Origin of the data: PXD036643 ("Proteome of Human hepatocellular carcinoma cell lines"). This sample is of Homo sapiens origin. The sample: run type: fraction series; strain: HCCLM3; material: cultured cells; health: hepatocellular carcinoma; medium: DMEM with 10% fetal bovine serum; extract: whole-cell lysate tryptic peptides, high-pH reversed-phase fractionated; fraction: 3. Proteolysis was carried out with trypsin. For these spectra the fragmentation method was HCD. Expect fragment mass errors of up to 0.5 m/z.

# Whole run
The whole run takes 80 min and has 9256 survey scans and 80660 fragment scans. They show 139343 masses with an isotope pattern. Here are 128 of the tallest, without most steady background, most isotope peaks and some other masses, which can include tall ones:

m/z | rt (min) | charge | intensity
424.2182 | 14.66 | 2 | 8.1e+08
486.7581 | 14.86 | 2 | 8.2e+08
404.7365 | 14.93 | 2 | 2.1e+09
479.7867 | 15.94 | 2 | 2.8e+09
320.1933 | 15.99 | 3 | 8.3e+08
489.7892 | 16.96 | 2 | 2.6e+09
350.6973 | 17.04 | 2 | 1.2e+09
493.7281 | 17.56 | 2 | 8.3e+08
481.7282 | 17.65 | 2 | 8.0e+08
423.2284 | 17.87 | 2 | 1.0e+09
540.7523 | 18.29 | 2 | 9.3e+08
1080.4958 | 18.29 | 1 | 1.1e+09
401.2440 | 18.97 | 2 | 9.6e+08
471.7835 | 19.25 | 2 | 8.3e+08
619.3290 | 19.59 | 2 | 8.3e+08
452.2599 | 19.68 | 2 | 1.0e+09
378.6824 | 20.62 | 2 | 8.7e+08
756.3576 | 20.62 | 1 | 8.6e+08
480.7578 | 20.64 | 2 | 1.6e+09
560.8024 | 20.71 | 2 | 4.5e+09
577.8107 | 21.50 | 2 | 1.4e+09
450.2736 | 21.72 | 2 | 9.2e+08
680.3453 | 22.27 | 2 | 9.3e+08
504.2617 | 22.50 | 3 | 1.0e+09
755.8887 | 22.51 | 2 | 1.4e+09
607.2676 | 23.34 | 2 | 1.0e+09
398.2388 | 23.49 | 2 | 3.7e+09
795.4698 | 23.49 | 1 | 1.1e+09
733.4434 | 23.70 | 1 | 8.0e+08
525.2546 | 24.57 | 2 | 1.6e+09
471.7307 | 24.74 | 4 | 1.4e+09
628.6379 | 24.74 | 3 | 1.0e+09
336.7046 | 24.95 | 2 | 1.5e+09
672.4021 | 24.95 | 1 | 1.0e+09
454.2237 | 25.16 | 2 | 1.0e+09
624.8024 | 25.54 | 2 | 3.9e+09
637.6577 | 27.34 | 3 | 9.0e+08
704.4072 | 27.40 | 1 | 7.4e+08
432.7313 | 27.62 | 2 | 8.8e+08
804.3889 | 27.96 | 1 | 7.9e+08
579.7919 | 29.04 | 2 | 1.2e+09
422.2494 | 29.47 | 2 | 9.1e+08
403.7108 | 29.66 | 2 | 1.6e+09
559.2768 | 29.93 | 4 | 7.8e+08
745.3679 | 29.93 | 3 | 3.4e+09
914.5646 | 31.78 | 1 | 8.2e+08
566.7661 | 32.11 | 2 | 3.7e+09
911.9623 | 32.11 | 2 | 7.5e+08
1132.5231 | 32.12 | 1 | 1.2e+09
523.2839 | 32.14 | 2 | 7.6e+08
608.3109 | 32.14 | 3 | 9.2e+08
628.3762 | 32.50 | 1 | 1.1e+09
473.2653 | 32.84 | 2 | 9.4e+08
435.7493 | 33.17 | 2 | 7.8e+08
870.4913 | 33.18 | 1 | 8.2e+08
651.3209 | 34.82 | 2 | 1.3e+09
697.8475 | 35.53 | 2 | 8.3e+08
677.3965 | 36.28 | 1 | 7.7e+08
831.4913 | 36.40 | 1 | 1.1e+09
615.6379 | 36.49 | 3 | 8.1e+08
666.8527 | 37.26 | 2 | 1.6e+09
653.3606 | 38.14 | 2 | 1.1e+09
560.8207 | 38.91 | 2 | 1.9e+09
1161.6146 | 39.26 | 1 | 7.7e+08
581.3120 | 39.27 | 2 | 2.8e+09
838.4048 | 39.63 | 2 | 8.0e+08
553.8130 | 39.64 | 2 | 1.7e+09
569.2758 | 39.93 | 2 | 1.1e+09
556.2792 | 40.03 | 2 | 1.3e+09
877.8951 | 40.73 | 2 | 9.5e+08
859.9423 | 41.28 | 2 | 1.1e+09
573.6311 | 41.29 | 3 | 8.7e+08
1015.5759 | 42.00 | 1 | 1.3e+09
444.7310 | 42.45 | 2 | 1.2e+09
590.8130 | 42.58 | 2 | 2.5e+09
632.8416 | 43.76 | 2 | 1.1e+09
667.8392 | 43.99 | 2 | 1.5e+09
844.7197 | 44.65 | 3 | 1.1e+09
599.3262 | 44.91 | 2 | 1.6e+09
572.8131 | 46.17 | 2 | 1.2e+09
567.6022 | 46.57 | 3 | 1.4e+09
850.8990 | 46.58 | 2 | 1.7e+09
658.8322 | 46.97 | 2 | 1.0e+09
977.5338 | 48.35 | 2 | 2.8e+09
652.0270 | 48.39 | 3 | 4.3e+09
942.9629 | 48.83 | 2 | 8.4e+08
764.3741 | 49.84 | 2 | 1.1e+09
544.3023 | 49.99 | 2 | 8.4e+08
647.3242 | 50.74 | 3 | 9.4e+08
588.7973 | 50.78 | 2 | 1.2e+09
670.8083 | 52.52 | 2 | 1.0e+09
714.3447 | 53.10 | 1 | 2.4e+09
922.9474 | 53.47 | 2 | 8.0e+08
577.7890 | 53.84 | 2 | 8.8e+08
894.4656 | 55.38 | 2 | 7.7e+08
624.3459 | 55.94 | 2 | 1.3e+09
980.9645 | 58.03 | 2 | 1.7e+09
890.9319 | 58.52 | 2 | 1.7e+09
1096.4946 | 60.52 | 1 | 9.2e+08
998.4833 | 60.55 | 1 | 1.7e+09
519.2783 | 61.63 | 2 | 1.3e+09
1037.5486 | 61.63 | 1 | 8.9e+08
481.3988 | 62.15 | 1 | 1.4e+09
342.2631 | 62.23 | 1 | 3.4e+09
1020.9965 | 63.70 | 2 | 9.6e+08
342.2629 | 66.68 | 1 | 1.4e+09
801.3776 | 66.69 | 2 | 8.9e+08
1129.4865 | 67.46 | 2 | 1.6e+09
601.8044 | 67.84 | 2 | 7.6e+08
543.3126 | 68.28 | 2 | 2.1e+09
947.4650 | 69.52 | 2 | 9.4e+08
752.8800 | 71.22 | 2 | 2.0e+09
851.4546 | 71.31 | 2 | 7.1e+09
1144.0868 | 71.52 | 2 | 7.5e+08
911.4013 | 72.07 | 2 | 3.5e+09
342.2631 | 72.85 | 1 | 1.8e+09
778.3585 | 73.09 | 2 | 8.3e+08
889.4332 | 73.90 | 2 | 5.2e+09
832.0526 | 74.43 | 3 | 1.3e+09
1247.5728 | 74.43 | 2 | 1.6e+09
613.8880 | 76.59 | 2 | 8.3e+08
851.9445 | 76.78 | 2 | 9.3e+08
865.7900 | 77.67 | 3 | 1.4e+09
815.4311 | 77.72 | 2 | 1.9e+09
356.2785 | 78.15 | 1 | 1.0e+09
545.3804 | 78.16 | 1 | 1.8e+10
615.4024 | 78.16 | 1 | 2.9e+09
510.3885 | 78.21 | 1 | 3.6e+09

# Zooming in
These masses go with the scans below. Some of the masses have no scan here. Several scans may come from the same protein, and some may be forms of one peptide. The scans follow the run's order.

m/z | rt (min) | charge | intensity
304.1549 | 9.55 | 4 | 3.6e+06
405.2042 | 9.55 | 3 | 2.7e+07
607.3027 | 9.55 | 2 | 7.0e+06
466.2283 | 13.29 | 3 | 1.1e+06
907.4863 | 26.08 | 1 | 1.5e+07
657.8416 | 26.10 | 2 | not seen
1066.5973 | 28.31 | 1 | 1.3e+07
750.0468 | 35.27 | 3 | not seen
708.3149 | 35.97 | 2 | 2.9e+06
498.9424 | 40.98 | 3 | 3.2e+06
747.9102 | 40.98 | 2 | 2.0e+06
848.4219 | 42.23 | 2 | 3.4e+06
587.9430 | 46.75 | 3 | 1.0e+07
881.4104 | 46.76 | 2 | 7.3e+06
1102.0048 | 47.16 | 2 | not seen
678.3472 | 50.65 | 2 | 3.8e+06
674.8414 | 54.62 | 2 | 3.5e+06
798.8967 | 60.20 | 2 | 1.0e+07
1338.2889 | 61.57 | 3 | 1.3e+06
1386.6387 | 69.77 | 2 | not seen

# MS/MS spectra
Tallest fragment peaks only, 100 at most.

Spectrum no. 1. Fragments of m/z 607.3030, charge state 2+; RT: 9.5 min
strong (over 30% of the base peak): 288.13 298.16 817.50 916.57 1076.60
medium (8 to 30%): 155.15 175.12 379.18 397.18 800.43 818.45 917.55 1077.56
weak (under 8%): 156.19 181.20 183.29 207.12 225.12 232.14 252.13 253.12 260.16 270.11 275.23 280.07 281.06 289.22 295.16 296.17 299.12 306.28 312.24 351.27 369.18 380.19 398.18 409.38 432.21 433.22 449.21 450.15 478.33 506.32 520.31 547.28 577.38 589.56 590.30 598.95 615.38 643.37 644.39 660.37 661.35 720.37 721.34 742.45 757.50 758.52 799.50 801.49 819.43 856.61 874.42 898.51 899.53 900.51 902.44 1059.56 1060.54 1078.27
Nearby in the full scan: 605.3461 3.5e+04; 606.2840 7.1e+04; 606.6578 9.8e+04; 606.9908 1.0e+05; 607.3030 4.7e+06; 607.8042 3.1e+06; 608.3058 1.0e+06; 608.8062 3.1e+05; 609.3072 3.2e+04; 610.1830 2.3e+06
Fragment ions: 175.12 (y1+) | 270.11 (a2+) | 298.16 (b2+) | 312.24 (y2+) | 369.18 (a3+) | 379.18 (b3-H2O+) | 397.18 (b3+) | 398.18 (b3+ isotope) | 409.38 (y7++) | 432.21 (y3-NH3+) | 449.21 (y3+) | 450.15 (y3+ isotope) | 520.31 (y4+) | 720.37 (y6+) | 721.34 (y6+ isotope) | 799.50 (y7-H2O+) | 800.43 (y7-NH3+) | 801.49 (y7-NH3+ isotope) | 817.50 (y7+) | 818.45 (y7+ isotope) | 899.53 (y8-NH3+) | 900.51 (y8-NH3+ isotope) | 916.57 (y8+) | 917.55 (y8+ isotope) | 1059.56 (y9-NH3+) | 1060.54 (y9-NH3+ isotope) | 1076.60 (y9+) | 1077.56 (y9+ isotope)
Peptide: HC(+57.02)VPISAHHR (0.99)
From: Developmentally-regulated GTP-binding protein 1 (DRG1, Q9Y295)

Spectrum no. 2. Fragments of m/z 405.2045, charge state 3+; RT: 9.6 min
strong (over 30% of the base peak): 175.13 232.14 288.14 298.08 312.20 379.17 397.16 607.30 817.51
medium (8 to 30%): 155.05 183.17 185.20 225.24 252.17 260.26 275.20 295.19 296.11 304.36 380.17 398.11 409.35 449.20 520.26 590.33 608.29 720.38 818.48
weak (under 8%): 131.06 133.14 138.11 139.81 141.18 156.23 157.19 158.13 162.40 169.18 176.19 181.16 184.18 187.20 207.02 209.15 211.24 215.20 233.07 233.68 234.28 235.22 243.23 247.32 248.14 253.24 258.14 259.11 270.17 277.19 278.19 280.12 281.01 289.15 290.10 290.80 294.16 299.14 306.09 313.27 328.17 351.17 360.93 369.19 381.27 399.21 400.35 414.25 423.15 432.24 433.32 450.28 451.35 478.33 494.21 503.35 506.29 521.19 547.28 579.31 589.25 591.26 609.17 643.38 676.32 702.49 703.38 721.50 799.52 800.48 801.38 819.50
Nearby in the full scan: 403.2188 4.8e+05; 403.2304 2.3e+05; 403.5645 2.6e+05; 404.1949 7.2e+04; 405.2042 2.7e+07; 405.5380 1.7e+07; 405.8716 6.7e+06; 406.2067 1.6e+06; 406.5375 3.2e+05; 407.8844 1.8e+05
Same neutral mass as scan 1, in a different charge state and at about the same time. The peaks in common include that scan's b3+, y1+, y2+, y3+, y4+, y6+, y7+ and y7++.
Fragment ions: 175.13 (y1+) | 225.24 (y3++) | 280.12 (b2-H2O+) | 298.08 (b2+) | 304.36 (y5++ or b5++) | 312.20 (y2+) | 369.19 (a3+) | 379.17 (b3-H2O+) | 380.17 (b3-H2O+ isotope) | 397.16 (b3+) | 398.11 (b3+ isotope) | 409.35 (y7++) | 449.20 (y3+) | 450.28 (y3+ isotope) | 494.21 (b4+) | 520.26 (y4+) | 521.19 (y4+ isotope) | 607.30 (y5+ or b5+) | 720.38 (y6+) | 721.50 (y6+ isotope) | 817.51 (y7+) | 818.48 (y7+ isotope)
Peptide: HC(+57.02)VPISAHHR (0.99)
From: Developmentally-regulated GTP-binding protein 1 (DRG1, Q9Y295)

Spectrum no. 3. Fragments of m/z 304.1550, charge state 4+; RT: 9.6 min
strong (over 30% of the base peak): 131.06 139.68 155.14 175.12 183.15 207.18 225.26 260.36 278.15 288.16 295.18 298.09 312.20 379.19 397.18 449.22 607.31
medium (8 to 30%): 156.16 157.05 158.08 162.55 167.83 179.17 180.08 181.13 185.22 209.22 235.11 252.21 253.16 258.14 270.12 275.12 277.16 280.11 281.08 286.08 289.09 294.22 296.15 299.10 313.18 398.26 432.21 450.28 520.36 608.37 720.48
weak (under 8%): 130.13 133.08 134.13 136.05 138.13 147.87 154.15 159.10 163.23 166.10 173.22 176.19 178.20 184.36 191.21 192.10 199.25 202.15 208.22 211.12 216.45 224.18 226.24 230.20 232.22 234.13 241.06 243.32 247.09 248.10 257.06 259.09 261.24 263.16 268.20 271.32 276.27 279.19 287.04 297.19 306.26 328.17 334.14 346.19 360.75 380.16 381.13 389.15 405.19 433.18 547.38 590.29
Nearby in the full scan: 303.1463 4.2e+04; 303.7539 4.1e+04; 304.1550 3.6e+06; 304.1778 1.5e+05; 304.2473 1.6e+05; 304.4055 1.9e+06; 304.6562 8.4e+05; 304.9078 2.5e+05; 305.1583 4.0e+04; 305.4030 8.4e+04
Same neutral mass as scan 1, in a different charge state and at about the same time. The peaks in common include scan 1's b2+, b3+, y1+, y2+, y3+ and y6+.
Fragment ions: 158.08 (y1-NH3+) | 175.12 (y1+) | 225.26 (y3++) | 270.12 (a2+) | 280.11 (b2-H2O+) | 294.22 (y2-H2O+) | 298.09 (b2+) | 312.20 (y2+) | 360.75 (y6++) | 379.19 (b3-H2O+) | 380.16 (b3-H2O+ isotope) | 397.18 (b3+) | 398.26 (b3+ isotope) | 432.21 (y3-NH3+) | 449.22 (y3+) | 450.28 (y3+ isotope) | 520.36 (y4+ or b9++) | 607.31 (y5+ or b5+) | 720.48 (y6+)
Peptide: HC(+57.02)VPISAHHR (0.99)
From: Developmentally-regulated GTP-binding protein 1 (DRG1, Q9Y295)

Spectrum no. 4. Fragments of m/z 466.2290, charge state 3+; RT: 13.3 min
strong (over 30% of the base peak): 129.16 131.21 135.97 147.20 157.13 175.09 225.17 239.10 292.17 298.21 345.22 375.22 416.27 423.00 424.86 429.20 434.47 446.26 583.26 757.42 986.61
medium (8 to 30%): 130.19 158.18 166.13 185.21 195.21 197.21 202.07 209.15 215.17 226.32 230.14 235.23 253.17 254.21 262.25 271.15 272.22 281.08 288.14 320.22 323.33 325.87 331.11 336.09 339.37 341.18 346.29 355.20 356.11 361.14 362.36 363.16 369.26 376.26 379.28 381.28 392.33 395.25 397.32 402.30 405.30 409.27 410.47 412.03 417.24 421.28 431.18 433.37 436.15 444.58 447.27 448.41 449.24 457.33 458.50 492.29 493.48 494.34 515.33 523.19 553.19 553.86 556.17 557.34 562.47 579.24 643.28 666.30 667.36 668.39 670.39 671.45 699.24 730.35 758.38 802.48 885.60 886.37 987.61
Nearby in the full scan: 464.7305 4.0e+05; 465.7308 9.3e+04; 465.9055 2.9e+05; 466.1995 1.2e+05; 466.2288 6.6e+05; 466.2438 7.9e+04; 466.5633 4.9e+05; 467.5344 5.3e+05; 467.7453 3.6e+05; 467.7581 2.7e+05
Fragment ions: 157.13 (y1-H2O+) | 175.09 (y1+) | 271.15 (y2-NH3+) | 288.14 (y2+) | 292.17 (y5++) | 375.22 (y3+) | 376.26 (y3+ isotope) | 379.28 (y7++) | 446.26 (y4+) | 447.27 (y4+ isotope) | 562.47 (y10++) | 583.26 (y5+) | 670.39 (y6+) | 757.42 (y7+) | 758.38 (y7+ isotope) | 986.61 (y9+) | 987.61 (y9+ isotope)
Peptide: LC(+57.02)HTQSSHASLR (0.99)
From: Ribosome-binding protein 1 (RRBP1, Q9P2E9)

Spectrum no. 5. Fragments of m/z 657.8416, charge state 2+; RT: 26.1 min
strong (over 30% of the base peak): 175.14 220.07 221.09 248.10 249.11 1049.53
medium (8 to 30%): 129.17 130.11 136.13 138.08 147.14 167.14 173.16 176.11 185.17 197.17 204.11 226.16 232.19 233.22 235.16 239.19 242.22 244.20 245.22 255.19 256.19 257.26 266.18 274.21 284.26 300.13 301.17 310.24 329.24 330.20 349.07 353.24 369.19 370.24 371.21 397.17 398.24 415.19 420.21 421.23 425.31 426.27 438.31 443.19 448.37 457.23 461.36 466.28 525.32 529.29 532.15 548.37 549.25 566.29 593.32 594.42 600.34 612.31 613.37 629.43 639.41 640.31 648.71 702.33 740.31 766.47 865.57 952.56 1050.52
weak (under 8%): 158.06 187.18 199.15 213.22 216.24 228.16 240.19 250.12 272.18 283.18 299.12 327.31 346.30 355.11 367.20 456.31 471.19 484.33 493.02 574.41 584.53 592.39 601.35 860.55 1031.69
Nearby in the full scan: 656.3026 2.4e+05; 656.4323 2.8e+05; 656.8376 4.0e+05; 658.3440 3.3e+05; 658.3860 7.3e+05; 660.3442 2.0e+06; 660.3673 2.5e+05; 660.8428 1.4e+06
Fragment ions: 129.17 (y1-H2O+) | 136.13 (immonium Y) | 147.14 (y1+) | 248.10 (b2-H2O+) | 249.11 (b2-NH3+) | 266.18 (b2+) | 310.24 (y2+) | 346.30 (b3-NH3+) | 438.31 (y3+) | 525.32 (y9++) | 548.37 (y4-H2O+) | 566.29 (y4+) | 766.47 (y6+) | 860.55 (b8-NH3+) | 865.57 (y7+) | 952.56 (y8+) | 1031.69 (y9-H2O+) | 1049.53 (y9+) | 1050.52 (y9+ isotope)
Peptide: QHPSVSLQQYK (0.99)
From: tRNA (32-2'-O)-methyltransferase regulator THADA (THADA, Q6YHU6)

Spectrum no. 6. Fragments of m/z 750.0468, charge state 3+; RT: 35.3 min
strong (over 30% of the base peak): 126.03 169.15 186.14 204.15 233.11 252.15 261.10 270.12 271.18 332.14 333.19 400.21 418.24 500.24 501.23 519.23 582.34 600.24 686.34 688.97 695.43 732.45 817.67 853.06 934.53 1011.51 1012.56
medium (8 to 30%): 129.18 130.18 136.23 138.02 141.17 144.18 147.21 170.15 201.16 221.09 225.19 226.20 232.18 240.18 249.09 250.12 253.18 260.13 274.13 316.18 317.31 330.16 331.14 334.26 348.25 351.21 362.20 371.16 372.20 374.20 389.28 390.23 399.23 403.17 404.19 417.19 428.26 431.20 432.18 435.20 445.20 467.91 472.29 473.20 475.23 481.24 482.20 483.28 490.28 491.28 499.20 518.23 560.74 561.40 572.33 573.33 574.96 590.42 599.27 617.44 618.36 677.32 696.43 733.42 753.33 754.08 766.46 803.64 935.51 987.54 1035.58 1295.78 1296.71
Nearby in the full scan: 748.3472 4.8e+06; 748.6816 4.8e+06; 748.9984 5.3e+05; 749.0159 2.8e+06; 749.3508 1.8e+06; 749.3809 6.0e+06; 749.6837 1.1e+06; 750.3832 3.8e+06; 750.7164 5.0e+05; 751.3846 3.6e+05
Fragment ions: 129.18 (y1-H2O+) | 147.21 (y1+) | 260.13 (y2+) | 317.31 (y3+) | 428.26 (y4-NH3+) | 445.20 (y4+) | 574.96 (b10++) | 599.27 (b5+) | 688.97 (b12++) | 753.33 (b13++) | 817.67 (b14++) | 853.06 (b15++) | 987.54 (y9+) | 1011.51 (b9+) | 1012.56 (b9+ isotope)
Peptide: AQENRPVTDHLDEQAVQGLK (0.98)
From: Tubulin-specific chaperone D (TBCD, Q9BTW9)

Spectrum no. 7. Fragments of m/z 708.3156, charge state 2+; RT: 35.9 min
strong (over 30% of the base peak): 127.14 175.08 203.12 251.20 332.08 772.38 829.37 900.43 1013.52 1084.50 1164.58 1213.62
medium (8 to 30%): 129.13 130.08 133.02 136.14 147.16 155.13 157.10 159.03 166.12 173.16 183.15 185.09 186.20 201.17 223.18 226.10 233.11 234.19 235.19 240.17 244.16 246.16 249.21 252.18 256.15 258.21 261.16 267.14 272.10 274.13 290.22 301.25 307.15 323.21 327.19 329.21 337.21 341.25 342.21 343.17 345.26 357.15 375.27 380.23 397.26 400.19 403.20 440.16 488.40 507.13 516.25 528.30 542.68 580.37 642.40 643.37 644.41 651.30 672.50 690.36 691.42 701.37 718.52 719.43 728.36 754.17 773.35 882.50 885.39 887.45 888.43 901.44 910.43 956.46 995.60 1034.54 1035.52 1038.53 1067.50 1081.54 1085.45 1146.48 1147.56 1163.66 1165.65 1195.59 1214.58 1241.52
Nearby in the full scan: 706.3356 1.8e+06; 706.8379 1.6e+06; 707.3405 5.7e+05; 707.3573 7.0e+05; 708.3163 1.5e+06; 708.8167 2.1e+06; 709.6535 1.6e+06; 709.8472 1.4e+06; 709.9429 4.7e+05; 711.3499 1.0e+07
Fragment ions: 129.13 (y1-H2O+) | 147.16 (y1+) | 175.08 (a2+) | 185.09 (b2-H2O+) | 203.12 (b2+) | 307.15 (y2+) | 332.08 (b3+) | 375.27 (a4+) | 403.20 (b4+) | 516.25 (b5+) | 728.36 (y6+) | 829.37 (y7+) | 900.43 (y8+) | 901.44 (y8+ isotope) | 910.43 (b9+) | 1013.52 (y9+) | 1038.53 (b10+) | 1067.50 (y10-NH3+) | 1084.50 (y10+) | 1085.45 (y10+ isotope) | 1195.59 (y11-H2O+) | 1213.62 (y11+) | 1214.58 (y11+ isotope)
Peptide: AMEALATAEQAC(+57.02)K with a sodium ion in place of a proton (+21.982 Da) (unlocalised) (0.90)
From: Ribosome-binding protein 1 (RRBP1, Q9P2E9)

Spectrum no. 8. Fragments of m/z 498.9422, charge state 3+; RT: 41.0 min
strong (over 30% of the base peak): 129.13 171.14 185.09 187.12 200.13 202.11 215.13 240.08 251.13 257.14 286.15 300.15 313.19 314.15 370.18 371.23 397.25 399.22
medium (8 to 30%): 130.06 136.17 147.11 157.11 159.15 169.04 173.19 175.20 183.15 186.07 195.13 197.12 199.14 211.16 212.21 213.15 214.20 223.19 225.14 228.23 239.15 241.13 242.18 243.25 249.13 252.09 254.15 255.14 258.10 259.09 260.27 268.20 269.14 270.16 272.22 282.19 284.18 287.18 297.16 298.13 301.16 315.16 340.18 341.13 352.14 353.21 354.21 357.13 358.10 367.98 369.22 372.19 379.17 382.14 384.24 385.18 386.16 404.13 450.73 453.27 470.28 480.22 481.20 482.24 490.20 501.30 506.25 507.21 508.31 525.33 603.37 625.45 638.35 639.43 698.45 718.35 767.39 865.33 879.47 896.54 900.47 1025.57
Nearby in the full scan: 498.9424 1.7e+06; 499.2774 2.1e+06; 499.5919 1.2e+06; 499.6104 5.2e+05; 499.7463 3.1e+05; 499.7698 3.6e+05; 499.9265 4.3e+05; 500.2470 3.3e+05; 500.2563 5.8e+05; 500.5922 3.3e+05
Fragment ions: 129.13 (y1-H2O+) | 147.11 (y1+) | 200.13 (a2+) | 211.16 (b2-NH3+) | 228.23 (b2+) | 260.27 (y2+) | 300.15 (b5++) | 357.13 (b3+) | 384.24 (y6++) | 397.25 (y3+) | 470.28 (b4+) | 525.33 (y4+) | 638.35 (y5+) | 639.43 (y5+ isotope) | 698.45 (y11++) | 767.39 (y6+) | 896.54 (y7+) | 1025.57 (y8+)
Peptide: VKELEEELQHLK (0.99)
From: TATA element modulatory factor (TMF1, P82094)

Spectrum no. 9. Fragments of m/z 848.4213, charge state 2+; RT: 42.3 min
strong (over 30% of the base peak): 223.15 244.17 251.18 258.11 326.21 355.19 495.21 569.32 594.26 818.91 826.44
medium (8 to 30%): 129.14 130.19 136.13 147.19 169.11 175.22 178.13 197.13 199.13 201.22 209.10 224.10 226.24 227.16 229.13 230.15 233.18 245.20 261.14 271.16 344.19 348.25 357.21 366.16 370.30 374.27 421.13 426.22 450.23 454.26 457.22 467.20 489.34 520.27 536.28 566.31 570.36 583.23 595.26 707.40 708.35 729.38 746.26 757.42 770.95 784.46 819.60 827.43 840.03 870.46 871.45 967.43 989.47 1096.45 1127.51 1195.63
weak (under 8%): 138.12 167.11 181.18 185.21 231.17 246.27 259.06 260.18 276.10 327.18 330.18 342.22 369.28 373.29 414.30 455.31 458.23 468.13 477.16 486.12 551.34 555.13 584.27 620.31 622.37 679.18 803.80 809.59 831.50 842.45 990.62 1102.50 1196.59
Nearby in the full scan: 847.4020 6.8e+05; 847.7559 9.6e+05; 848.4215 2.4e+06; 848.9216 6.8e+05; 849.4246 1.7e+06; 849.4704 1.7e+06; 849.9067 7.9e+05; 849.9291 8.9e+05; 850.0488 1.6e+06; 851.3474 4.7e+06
Fragment ions: 129.14 (y1-H2O+) | 136.13 (immonium Y) | 147.19 (y1+) | 223.15 (a2+) | 226.24 (y2-H2O+) | 233.18 (b2-H2O+) | 244.17 (y2+) | 251.18 (b2+) | 348.25 (b3-H2O+) | 355.19 (y3-H2O+) | 366.16 (b3+) | 373.29 (y3+) | 454.26 (y4-H2O+) | 467.20 (a4+) | 477.16 (b4-H2O+) | 495.21 (b4+) | 551.34 (y5-H2O+) | 566.31 (a5+) | 569.32 (y5+) | 570.36 (y5+ isotope) | 594.26 (b5+) | 595.26 (b5+ isotope) | 707.40 (b6+) | 729.38 (y6+) | 826.44 (y7+) | 827.43 (y7+ isotope) | 842.45 (a7+) | 870.46 (b7+) | 871.45 (b7+ isotope) | 967.43 (b8+) | 989.47 (y8+) | 990.62 (y8+ isotope) | 1102.50 (y9+) | 1127.51 (b9+)
Peptide: HIDEVIYPC(+57.02)PVEPK (0.99)
From: Fatty acyl-CoA reductase 2 (FAR2, Q96K12)

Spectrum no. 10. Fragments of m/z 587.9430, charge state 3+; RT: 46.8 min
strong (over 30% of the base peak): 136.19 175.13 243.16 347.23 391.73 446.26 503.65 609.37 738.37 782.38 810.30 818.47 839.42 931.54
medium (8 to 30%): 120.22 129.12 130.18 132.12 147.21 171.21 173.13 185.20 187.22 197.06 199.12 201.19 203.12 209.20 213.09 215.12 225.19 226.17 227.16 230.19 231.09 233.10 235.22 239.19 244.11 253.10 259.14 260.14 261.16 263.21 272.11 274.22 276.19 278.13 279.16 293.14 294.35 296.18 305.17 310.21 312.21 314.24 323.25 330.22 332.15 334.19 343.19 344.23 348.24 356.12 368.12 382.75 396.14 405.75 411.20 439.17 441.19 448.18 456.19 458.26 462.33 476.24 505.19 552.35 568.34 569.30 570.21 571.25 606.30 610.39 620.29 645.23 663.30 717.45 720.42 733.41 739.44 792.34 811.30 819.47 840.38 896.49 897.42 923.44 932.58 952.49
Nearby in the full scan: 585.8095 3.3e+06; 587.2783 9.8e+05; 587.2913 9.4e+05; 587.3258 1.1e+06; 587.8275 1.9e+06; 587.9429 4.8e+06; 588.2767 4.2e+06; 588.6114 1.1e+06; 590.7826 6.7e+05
Fragment ions: 136.19 (immonium Y) | 175.13 (y1+) | 253.10 (b2+) | 259.14 (y2-NH3+) | 276.19 (y2+) | 330.22 (y3-NH3+) | 332.15 (b6++) | 347.23 (y3+) | 368.12 (b3+) | 405.75 (b7++) | 446.26 (y4+) | 462.33 (b8++) | 505.19 (b4+) | 606.30 (b5+) | 609.37 (y5+) | 610.39 (y5+ isotope) | 645.23 (b6-H2O+) | 663.30 (b6+) | 720.42 (y6-H2O+) | 738.37 (y6+) | 739.44 (y6+ isotope) | 810.30 (b7+) | 811.30 (b7+ isotope) | 839.42 (y7+) | 840.38 (y7+ isotope) | 923.44 (b8+) | 952.49 (y8+)
Peptide: DHDHTGFLTEYVATR (0.99)
From: Mitogen-activated protein kinase 1 (MAPK1, P28482)

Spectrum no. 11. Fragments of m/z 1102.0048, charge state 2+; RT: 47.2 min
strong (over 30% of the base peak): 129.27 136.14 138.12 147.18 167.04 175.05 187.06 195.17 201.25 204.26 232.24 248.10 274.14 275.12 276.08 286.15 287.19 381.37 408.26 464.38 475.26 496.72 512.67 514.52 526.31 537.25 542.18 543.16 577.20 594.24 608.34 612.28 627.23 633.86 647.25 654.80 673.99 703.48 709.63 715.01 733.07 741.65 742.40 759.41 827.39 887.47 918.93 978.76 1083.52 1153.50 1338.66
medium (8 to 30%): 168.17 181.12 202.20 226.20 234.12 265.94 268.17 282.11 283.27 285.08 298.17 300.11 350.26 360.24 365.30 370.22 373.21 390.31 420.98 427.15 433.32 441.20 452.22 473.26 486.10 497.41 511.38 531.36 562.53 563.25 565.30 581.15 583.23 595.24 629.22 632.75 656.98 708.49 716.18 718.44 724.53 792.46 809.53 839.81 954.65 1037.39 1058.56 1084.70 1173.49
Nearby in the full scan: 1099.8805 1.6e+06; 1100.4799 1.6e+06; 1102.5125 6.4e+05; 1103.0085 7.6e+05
Fragment ions: 147.18 (y1+) | 167.04 (a2+) | 195.17 (b2+) | 248.10 (y2+) | 268.17 (a3+) | 390.31 (y3-H2O+) | 408.26 (y3+) | 594.24 (b6-H2O+) | 608.34 (y5+) | 612.28 (b6+) | 759.41 (b7+) | 887.47 (b8+) | 954.65 (y16++) | 1153.50 (b10+)
Peptide: HGTNSDFQHELTDITVC(+57.02)TK (0.99)
From: tRNA (32-2'-O)-methyltransferase regulator THADA (THADA, Q6YHU6)

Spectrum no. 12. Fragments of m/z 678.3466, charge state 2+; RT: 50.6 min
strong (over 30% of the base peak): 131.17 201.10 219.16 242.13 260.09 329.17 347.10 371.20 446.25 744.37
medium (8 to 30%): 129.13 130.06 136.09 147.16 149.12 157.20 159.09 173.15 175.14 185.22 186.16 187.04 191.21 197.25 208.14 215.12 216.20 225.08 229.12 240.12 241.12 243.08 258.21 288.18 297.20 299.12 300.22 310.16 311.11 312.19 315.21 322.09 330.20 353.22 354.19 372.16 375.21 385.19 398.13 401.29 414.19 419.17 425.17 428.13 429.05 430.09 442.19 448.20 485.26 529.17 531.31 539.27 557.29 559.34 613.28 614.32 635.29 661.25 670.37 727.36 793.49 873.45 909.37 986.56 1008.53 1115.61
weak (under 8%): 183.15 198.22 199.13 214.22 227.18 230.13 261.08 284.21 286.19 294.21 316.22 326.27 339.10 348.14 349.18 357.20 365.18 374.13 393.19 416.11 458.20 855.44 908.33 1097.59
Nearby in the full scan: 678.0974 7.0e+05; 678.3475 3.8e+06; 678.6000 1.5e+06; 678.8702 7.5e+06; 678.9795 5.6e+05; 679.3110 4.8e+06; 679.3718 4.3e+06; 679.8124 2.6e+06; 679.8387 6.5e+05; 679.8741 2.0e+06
Fragment ions: 129.13 (y1-H2O+) | 147.16 (y1+) | 242.13 (y2-H2O+) | 260.09 (y2+) | 329.17 (y3-H2O+) | 347.10 (y3+) | 354.19 (b3+) | 446.25 (y4+) | 485.26 (b4+) | 613.28 (b5+)
Peptide: ESDMKVPTVSLK with a sodium ion in place of a proton (+21.982 Da) (unlocalised) (0.80) or QLEGEIIDFYK selected as M+1 (0.05)
From: TATA element modulatory factor (TMF1, P82094), if the peptide is right

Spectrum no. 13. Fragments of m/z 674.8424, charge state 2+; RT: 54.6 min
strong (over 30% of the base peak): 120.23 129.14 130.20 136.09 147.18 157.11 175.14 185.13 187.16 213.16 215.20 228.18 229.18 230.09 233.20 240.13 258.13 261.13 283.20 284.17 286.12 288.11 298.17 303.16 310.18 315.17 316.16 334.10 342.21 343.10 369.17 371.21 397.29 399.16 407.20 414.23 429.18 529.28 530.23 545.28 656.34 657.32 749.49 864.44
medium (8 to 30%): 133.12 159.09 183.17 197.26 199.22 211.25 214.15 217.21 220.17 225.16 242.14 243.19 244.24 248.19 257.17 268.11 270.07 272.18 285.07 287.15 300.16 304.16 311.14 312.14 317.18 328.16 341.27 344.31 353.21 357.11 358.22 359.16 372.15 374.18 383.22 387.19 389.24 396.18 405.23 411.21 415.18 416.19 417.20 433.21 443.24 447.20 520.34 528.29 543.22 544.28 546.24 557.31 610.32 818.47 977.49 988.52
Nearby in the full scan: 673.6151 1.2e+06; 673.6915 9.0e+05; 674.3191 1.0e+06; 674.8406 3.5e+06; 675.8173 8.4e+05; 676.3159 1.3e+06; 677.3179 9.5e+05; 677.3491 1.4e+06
Fragment ions: 129.14 (y1-H2O+) | 136.09 (immonium Y) | 147.18 (y1+) | 185.13 (a2+) | 213.16 (b2+) | 284.17 (b3+) | 310.18 (y2+) | 389.24 (y3-H2O+) | 399.16 (b4+) | 407.20 (y3+) | 520.34 (y4+)
Peptide: PDADGPLYLPYK (0.90)
From: Ribosome-binding protein 1 (RRBP1, Q9P2E9)

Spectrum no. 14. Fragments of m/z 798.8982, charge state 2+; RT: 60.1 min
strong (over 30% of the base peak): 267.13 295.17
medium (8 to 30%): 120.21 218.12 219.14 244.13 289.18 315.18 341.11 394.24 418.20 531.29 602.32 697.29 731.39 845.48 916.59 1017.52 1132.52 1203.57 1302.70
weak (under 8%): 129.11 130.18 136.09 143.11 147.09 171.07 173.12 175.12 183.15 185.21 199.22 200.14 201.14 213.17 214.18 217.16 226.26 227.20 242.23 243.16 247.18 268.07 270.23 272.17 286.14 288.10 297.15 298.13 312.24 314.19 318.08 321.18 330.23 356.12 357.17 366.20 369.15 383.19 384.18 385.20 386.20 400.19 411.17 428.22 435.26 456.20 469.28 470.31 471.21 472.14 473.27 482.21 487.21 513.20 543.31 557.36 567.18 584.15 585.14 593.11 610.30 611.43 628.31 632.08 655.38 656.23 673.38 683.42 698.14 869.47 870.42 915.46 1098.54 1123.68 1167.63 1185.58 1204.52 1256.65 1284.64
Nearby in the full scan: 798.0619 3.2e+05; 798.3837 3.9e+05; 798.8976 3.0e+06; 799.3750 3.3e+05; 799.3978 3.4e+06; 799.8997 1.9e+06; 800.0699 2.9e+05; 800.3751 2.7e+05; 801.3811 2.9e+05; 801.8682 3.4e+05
Fragment ions: 129.11 (y1-H2O+) | 147.09 (y1+) | 200.14 (y2-H2O+) | 201.14 (y2-NH3+) | 218.12 (y2+) | 267.13 (a2+) | 272.17 (y3-NH3+) | 289.18 (y3+) | 295.17 (b2+) | 394.24 (b3+) | 400.19 (y4-H2O+) | 418.20 (y4+) | 531.29 (y5+) | 602.32 (y6+) | 731.39 (y7+) | 845.48 (y8+) | 916.59 (y9+) | 1017.52 (y10+) | 1132.52 (y11+) | 1185.58 (y12-H2O+) | 1203.57 (y12+) | 1204.52 (y12+ isotope) | 1284.64 (y13-H2O+) | 1302.70 (y13+)
Peptide: FFVADTANEALEAAK (0.99)
From: Succinate--CoA ligase [GDP-forming] subunit beta, mitochondrial (SUCLG2, Q96I99)

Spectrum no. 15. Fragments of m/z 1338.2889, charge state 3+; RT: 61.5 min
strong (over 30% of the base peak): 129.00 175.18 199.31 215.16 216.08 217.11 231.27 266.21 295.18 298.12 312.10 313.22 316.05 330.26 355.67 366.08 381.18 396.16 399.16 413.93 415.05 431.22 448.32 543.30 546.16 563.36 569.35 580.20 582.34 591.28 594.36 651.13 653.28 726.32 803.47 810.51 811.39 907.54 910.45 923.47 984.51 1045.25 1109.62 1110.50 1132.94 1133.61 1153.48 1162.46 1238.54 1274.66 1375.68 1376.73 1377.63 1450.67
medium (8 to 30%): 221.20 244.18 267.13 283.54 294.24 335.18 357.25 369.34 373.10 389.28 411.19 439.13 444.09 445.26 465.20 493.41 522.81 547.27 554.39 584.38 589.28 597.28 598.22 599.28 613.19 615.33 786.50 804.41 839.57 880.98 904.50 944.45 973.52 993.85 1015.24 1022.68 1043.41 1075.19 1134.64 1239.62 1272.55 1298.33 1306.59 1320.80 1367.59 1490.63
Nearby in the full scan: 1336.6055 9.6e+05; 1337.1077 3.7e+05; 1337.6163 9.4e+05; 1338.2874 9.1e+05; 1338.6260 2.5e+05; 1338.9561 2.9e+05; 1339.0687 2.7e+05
Fragment ions: 175.18 (y1+) | 216.08 (b2+) | 244.18 (y2-H2O+) | 330.26 (b3+) | 431.22 (b4+) | 594.36 (y6+) | 597.28 (b6-H2O+) | 615.33 (b6+) | 810.51 (y8+) | 811.39 (y8+ isotope) | 923.47 (y9+) | 1022.68 (y10+) | 1109.62 (y11+) | 1110.50 (y11+ isotope) | 1132.94 (y33+++) | 1238.54 (y12+) | 1239.62 (y12+ isotope) | 1375.68 (y13+) | 1376.73 (y13+ isotope) | 1490.63 (y14+)
Peptide: QSNTPSPPVSTFSSGTSTTSDIEVLDHESVISESSASSR selected as M+2 (0.90)
From: TATA element modulatory factor (TMF1, P82094)

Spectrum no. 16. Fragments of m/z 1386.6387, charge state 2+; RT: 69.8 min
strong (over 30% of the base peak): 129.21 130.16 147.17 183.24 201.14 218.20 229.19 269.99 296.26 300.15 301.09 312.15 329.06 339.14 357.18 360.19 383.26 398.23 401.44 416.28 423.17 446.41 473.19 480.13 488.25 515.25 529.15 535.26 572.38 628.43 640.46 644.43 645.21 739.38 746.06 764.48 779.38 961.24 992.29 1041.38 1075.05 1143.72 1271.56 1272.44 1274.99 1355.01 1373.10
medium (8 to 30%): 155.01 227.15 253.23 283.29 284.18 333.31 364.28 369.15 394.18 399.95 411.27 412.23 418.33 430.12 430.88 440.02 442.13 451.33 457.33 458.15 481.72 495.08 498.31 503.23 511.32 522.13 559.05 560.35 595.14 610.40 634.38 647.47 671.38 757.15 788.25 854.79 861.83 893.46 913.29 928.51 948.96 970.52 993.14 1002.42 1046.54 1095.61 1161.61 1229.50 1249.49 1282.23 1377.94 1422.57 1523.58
Fragment ions: 129.21 (y1-H2O+) | 147.17 (y1+) | 201.14 (a2+) | 218.20 (y2+) | 229.19 (b2+) | 300.15 (b3+) | 333.31 (y3+) | 383.26 (b4-H2O+) | 401.44 (b4+) | 480.13 (y4+) | 511.32 (b5-H2O+) | 529.15 (b5+) | 610.40 (b6-H2O+) | 628.43 (b6+) | 640.46 (y5+) | 739.38 (y6+) | 970.52 (b9+) | 1249.49 (y11+) | 1271.56 (b12+) | 1272.44 (b12+ isotope) | 1377.94 (parent-H2O++) | 1422.57 (b13+) | 1523.58 (b14+)
Peptide: IDATQVEVNPFGETPEGQVVC(+57.02)FDAK, carrying a sodium ion in place of a proton (+21.982 Da) at an undetermined site (0.90)
From: Succinate--CoA ligase [GDP-forming] subunit beta, mitochondrial (SUCLG2, Q96I99)

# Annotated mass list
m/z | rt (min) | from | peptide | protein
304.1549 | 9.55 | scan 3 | HC(+57.02)VPISAHHR | DRG1
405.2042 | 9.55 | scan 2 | HC(+57.02)VPISAHHR | DRG1
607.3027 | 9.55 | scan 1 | HC(+57.02)VPISAHHR | DRG1
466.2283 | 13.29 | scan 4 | LC(+57.02)HTQSSHASLR | RRBP1
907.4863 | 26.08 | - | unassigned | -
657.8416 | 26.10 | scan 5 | QHPSVSLQQYK | THADA
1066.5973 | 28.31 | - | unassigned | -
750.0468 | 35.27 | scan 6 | AQENRPVTDHLDEQAVQGLK | TBCD
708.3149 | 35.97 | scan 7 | AMEALATAEQAC(+57.02)K, carrying a sodium ion in place of a proton (+21.982 Da) at an undetermined site | RRBP1
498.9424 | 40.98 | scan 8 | VKELEEELQHLK | TMF1
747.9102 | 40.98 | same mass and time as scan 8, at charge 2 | VKELEEELQHLK | TMF1
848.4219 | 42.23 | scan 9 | HIDEVIYPC(+57.02)PVEPK | FAR2
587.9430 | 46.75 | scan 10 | DHDHTGFLTEYVATR | MAPK1
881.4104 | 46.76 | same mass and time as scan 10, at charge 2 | DHDHTGFLTEYVATR | MAPK1
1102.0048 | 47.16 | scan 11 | HGTNSDFQHELTDITVC(+57.02)TK | THADA
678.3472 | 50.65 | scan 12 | ESDMKVPTVSLK and a sodium ion in place of a proton (+21.982 Da), position not fixed by the fragments (uncertain) | TMF1, if the peptide is right
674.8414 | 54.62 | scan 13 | PDADGPLYLPYK | RRBP1
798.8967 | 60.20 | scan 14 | FFVADTANEALEAAK | SUCLG2
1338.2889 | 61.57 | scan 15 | QSNTPSPPVSTFSSGTSTTSDIEVLDHESVISESSASSR selected as M+2 | TMF1
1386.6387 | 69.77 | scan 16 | IDATQVEVNPFGETPEGQVVC(+57.02)FDAK and a sodium ion in place of a proton (+21.982 Da), position not fixed by the fragments | SUCLG2

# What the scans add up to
- Scans 4, 7 and 13: 3 peptides of Ribosome-binding protein 1 (RRBP1, Q9P2E9). These scans cover residues 640-651, 891-902 and 1027-1039 of its 1410 residues.
- Scans 5 and 11: 2 peptides of tRNA (32-2'-O)-methyltransferase regulator THADA (THADA, Q6YHU6). These scans cover residues 719-729 and 1422-1440 of its 1953 residues.
- Scans 8 and 15: 2 peptides of TATA element modulatory factor (TMF1, P82094). These scans cover residues 238-276 and 597-608 of its 1093 residues. Scan 12 may belong here too.
- Scans 14 and 16: 2 peptides of Succinate--CoA ligase [GDP-forming] subunit beta, mitochondrial (SUCLG2, Q96I99). These scans cover residues 59-73 and 235-259 of its 432 residues.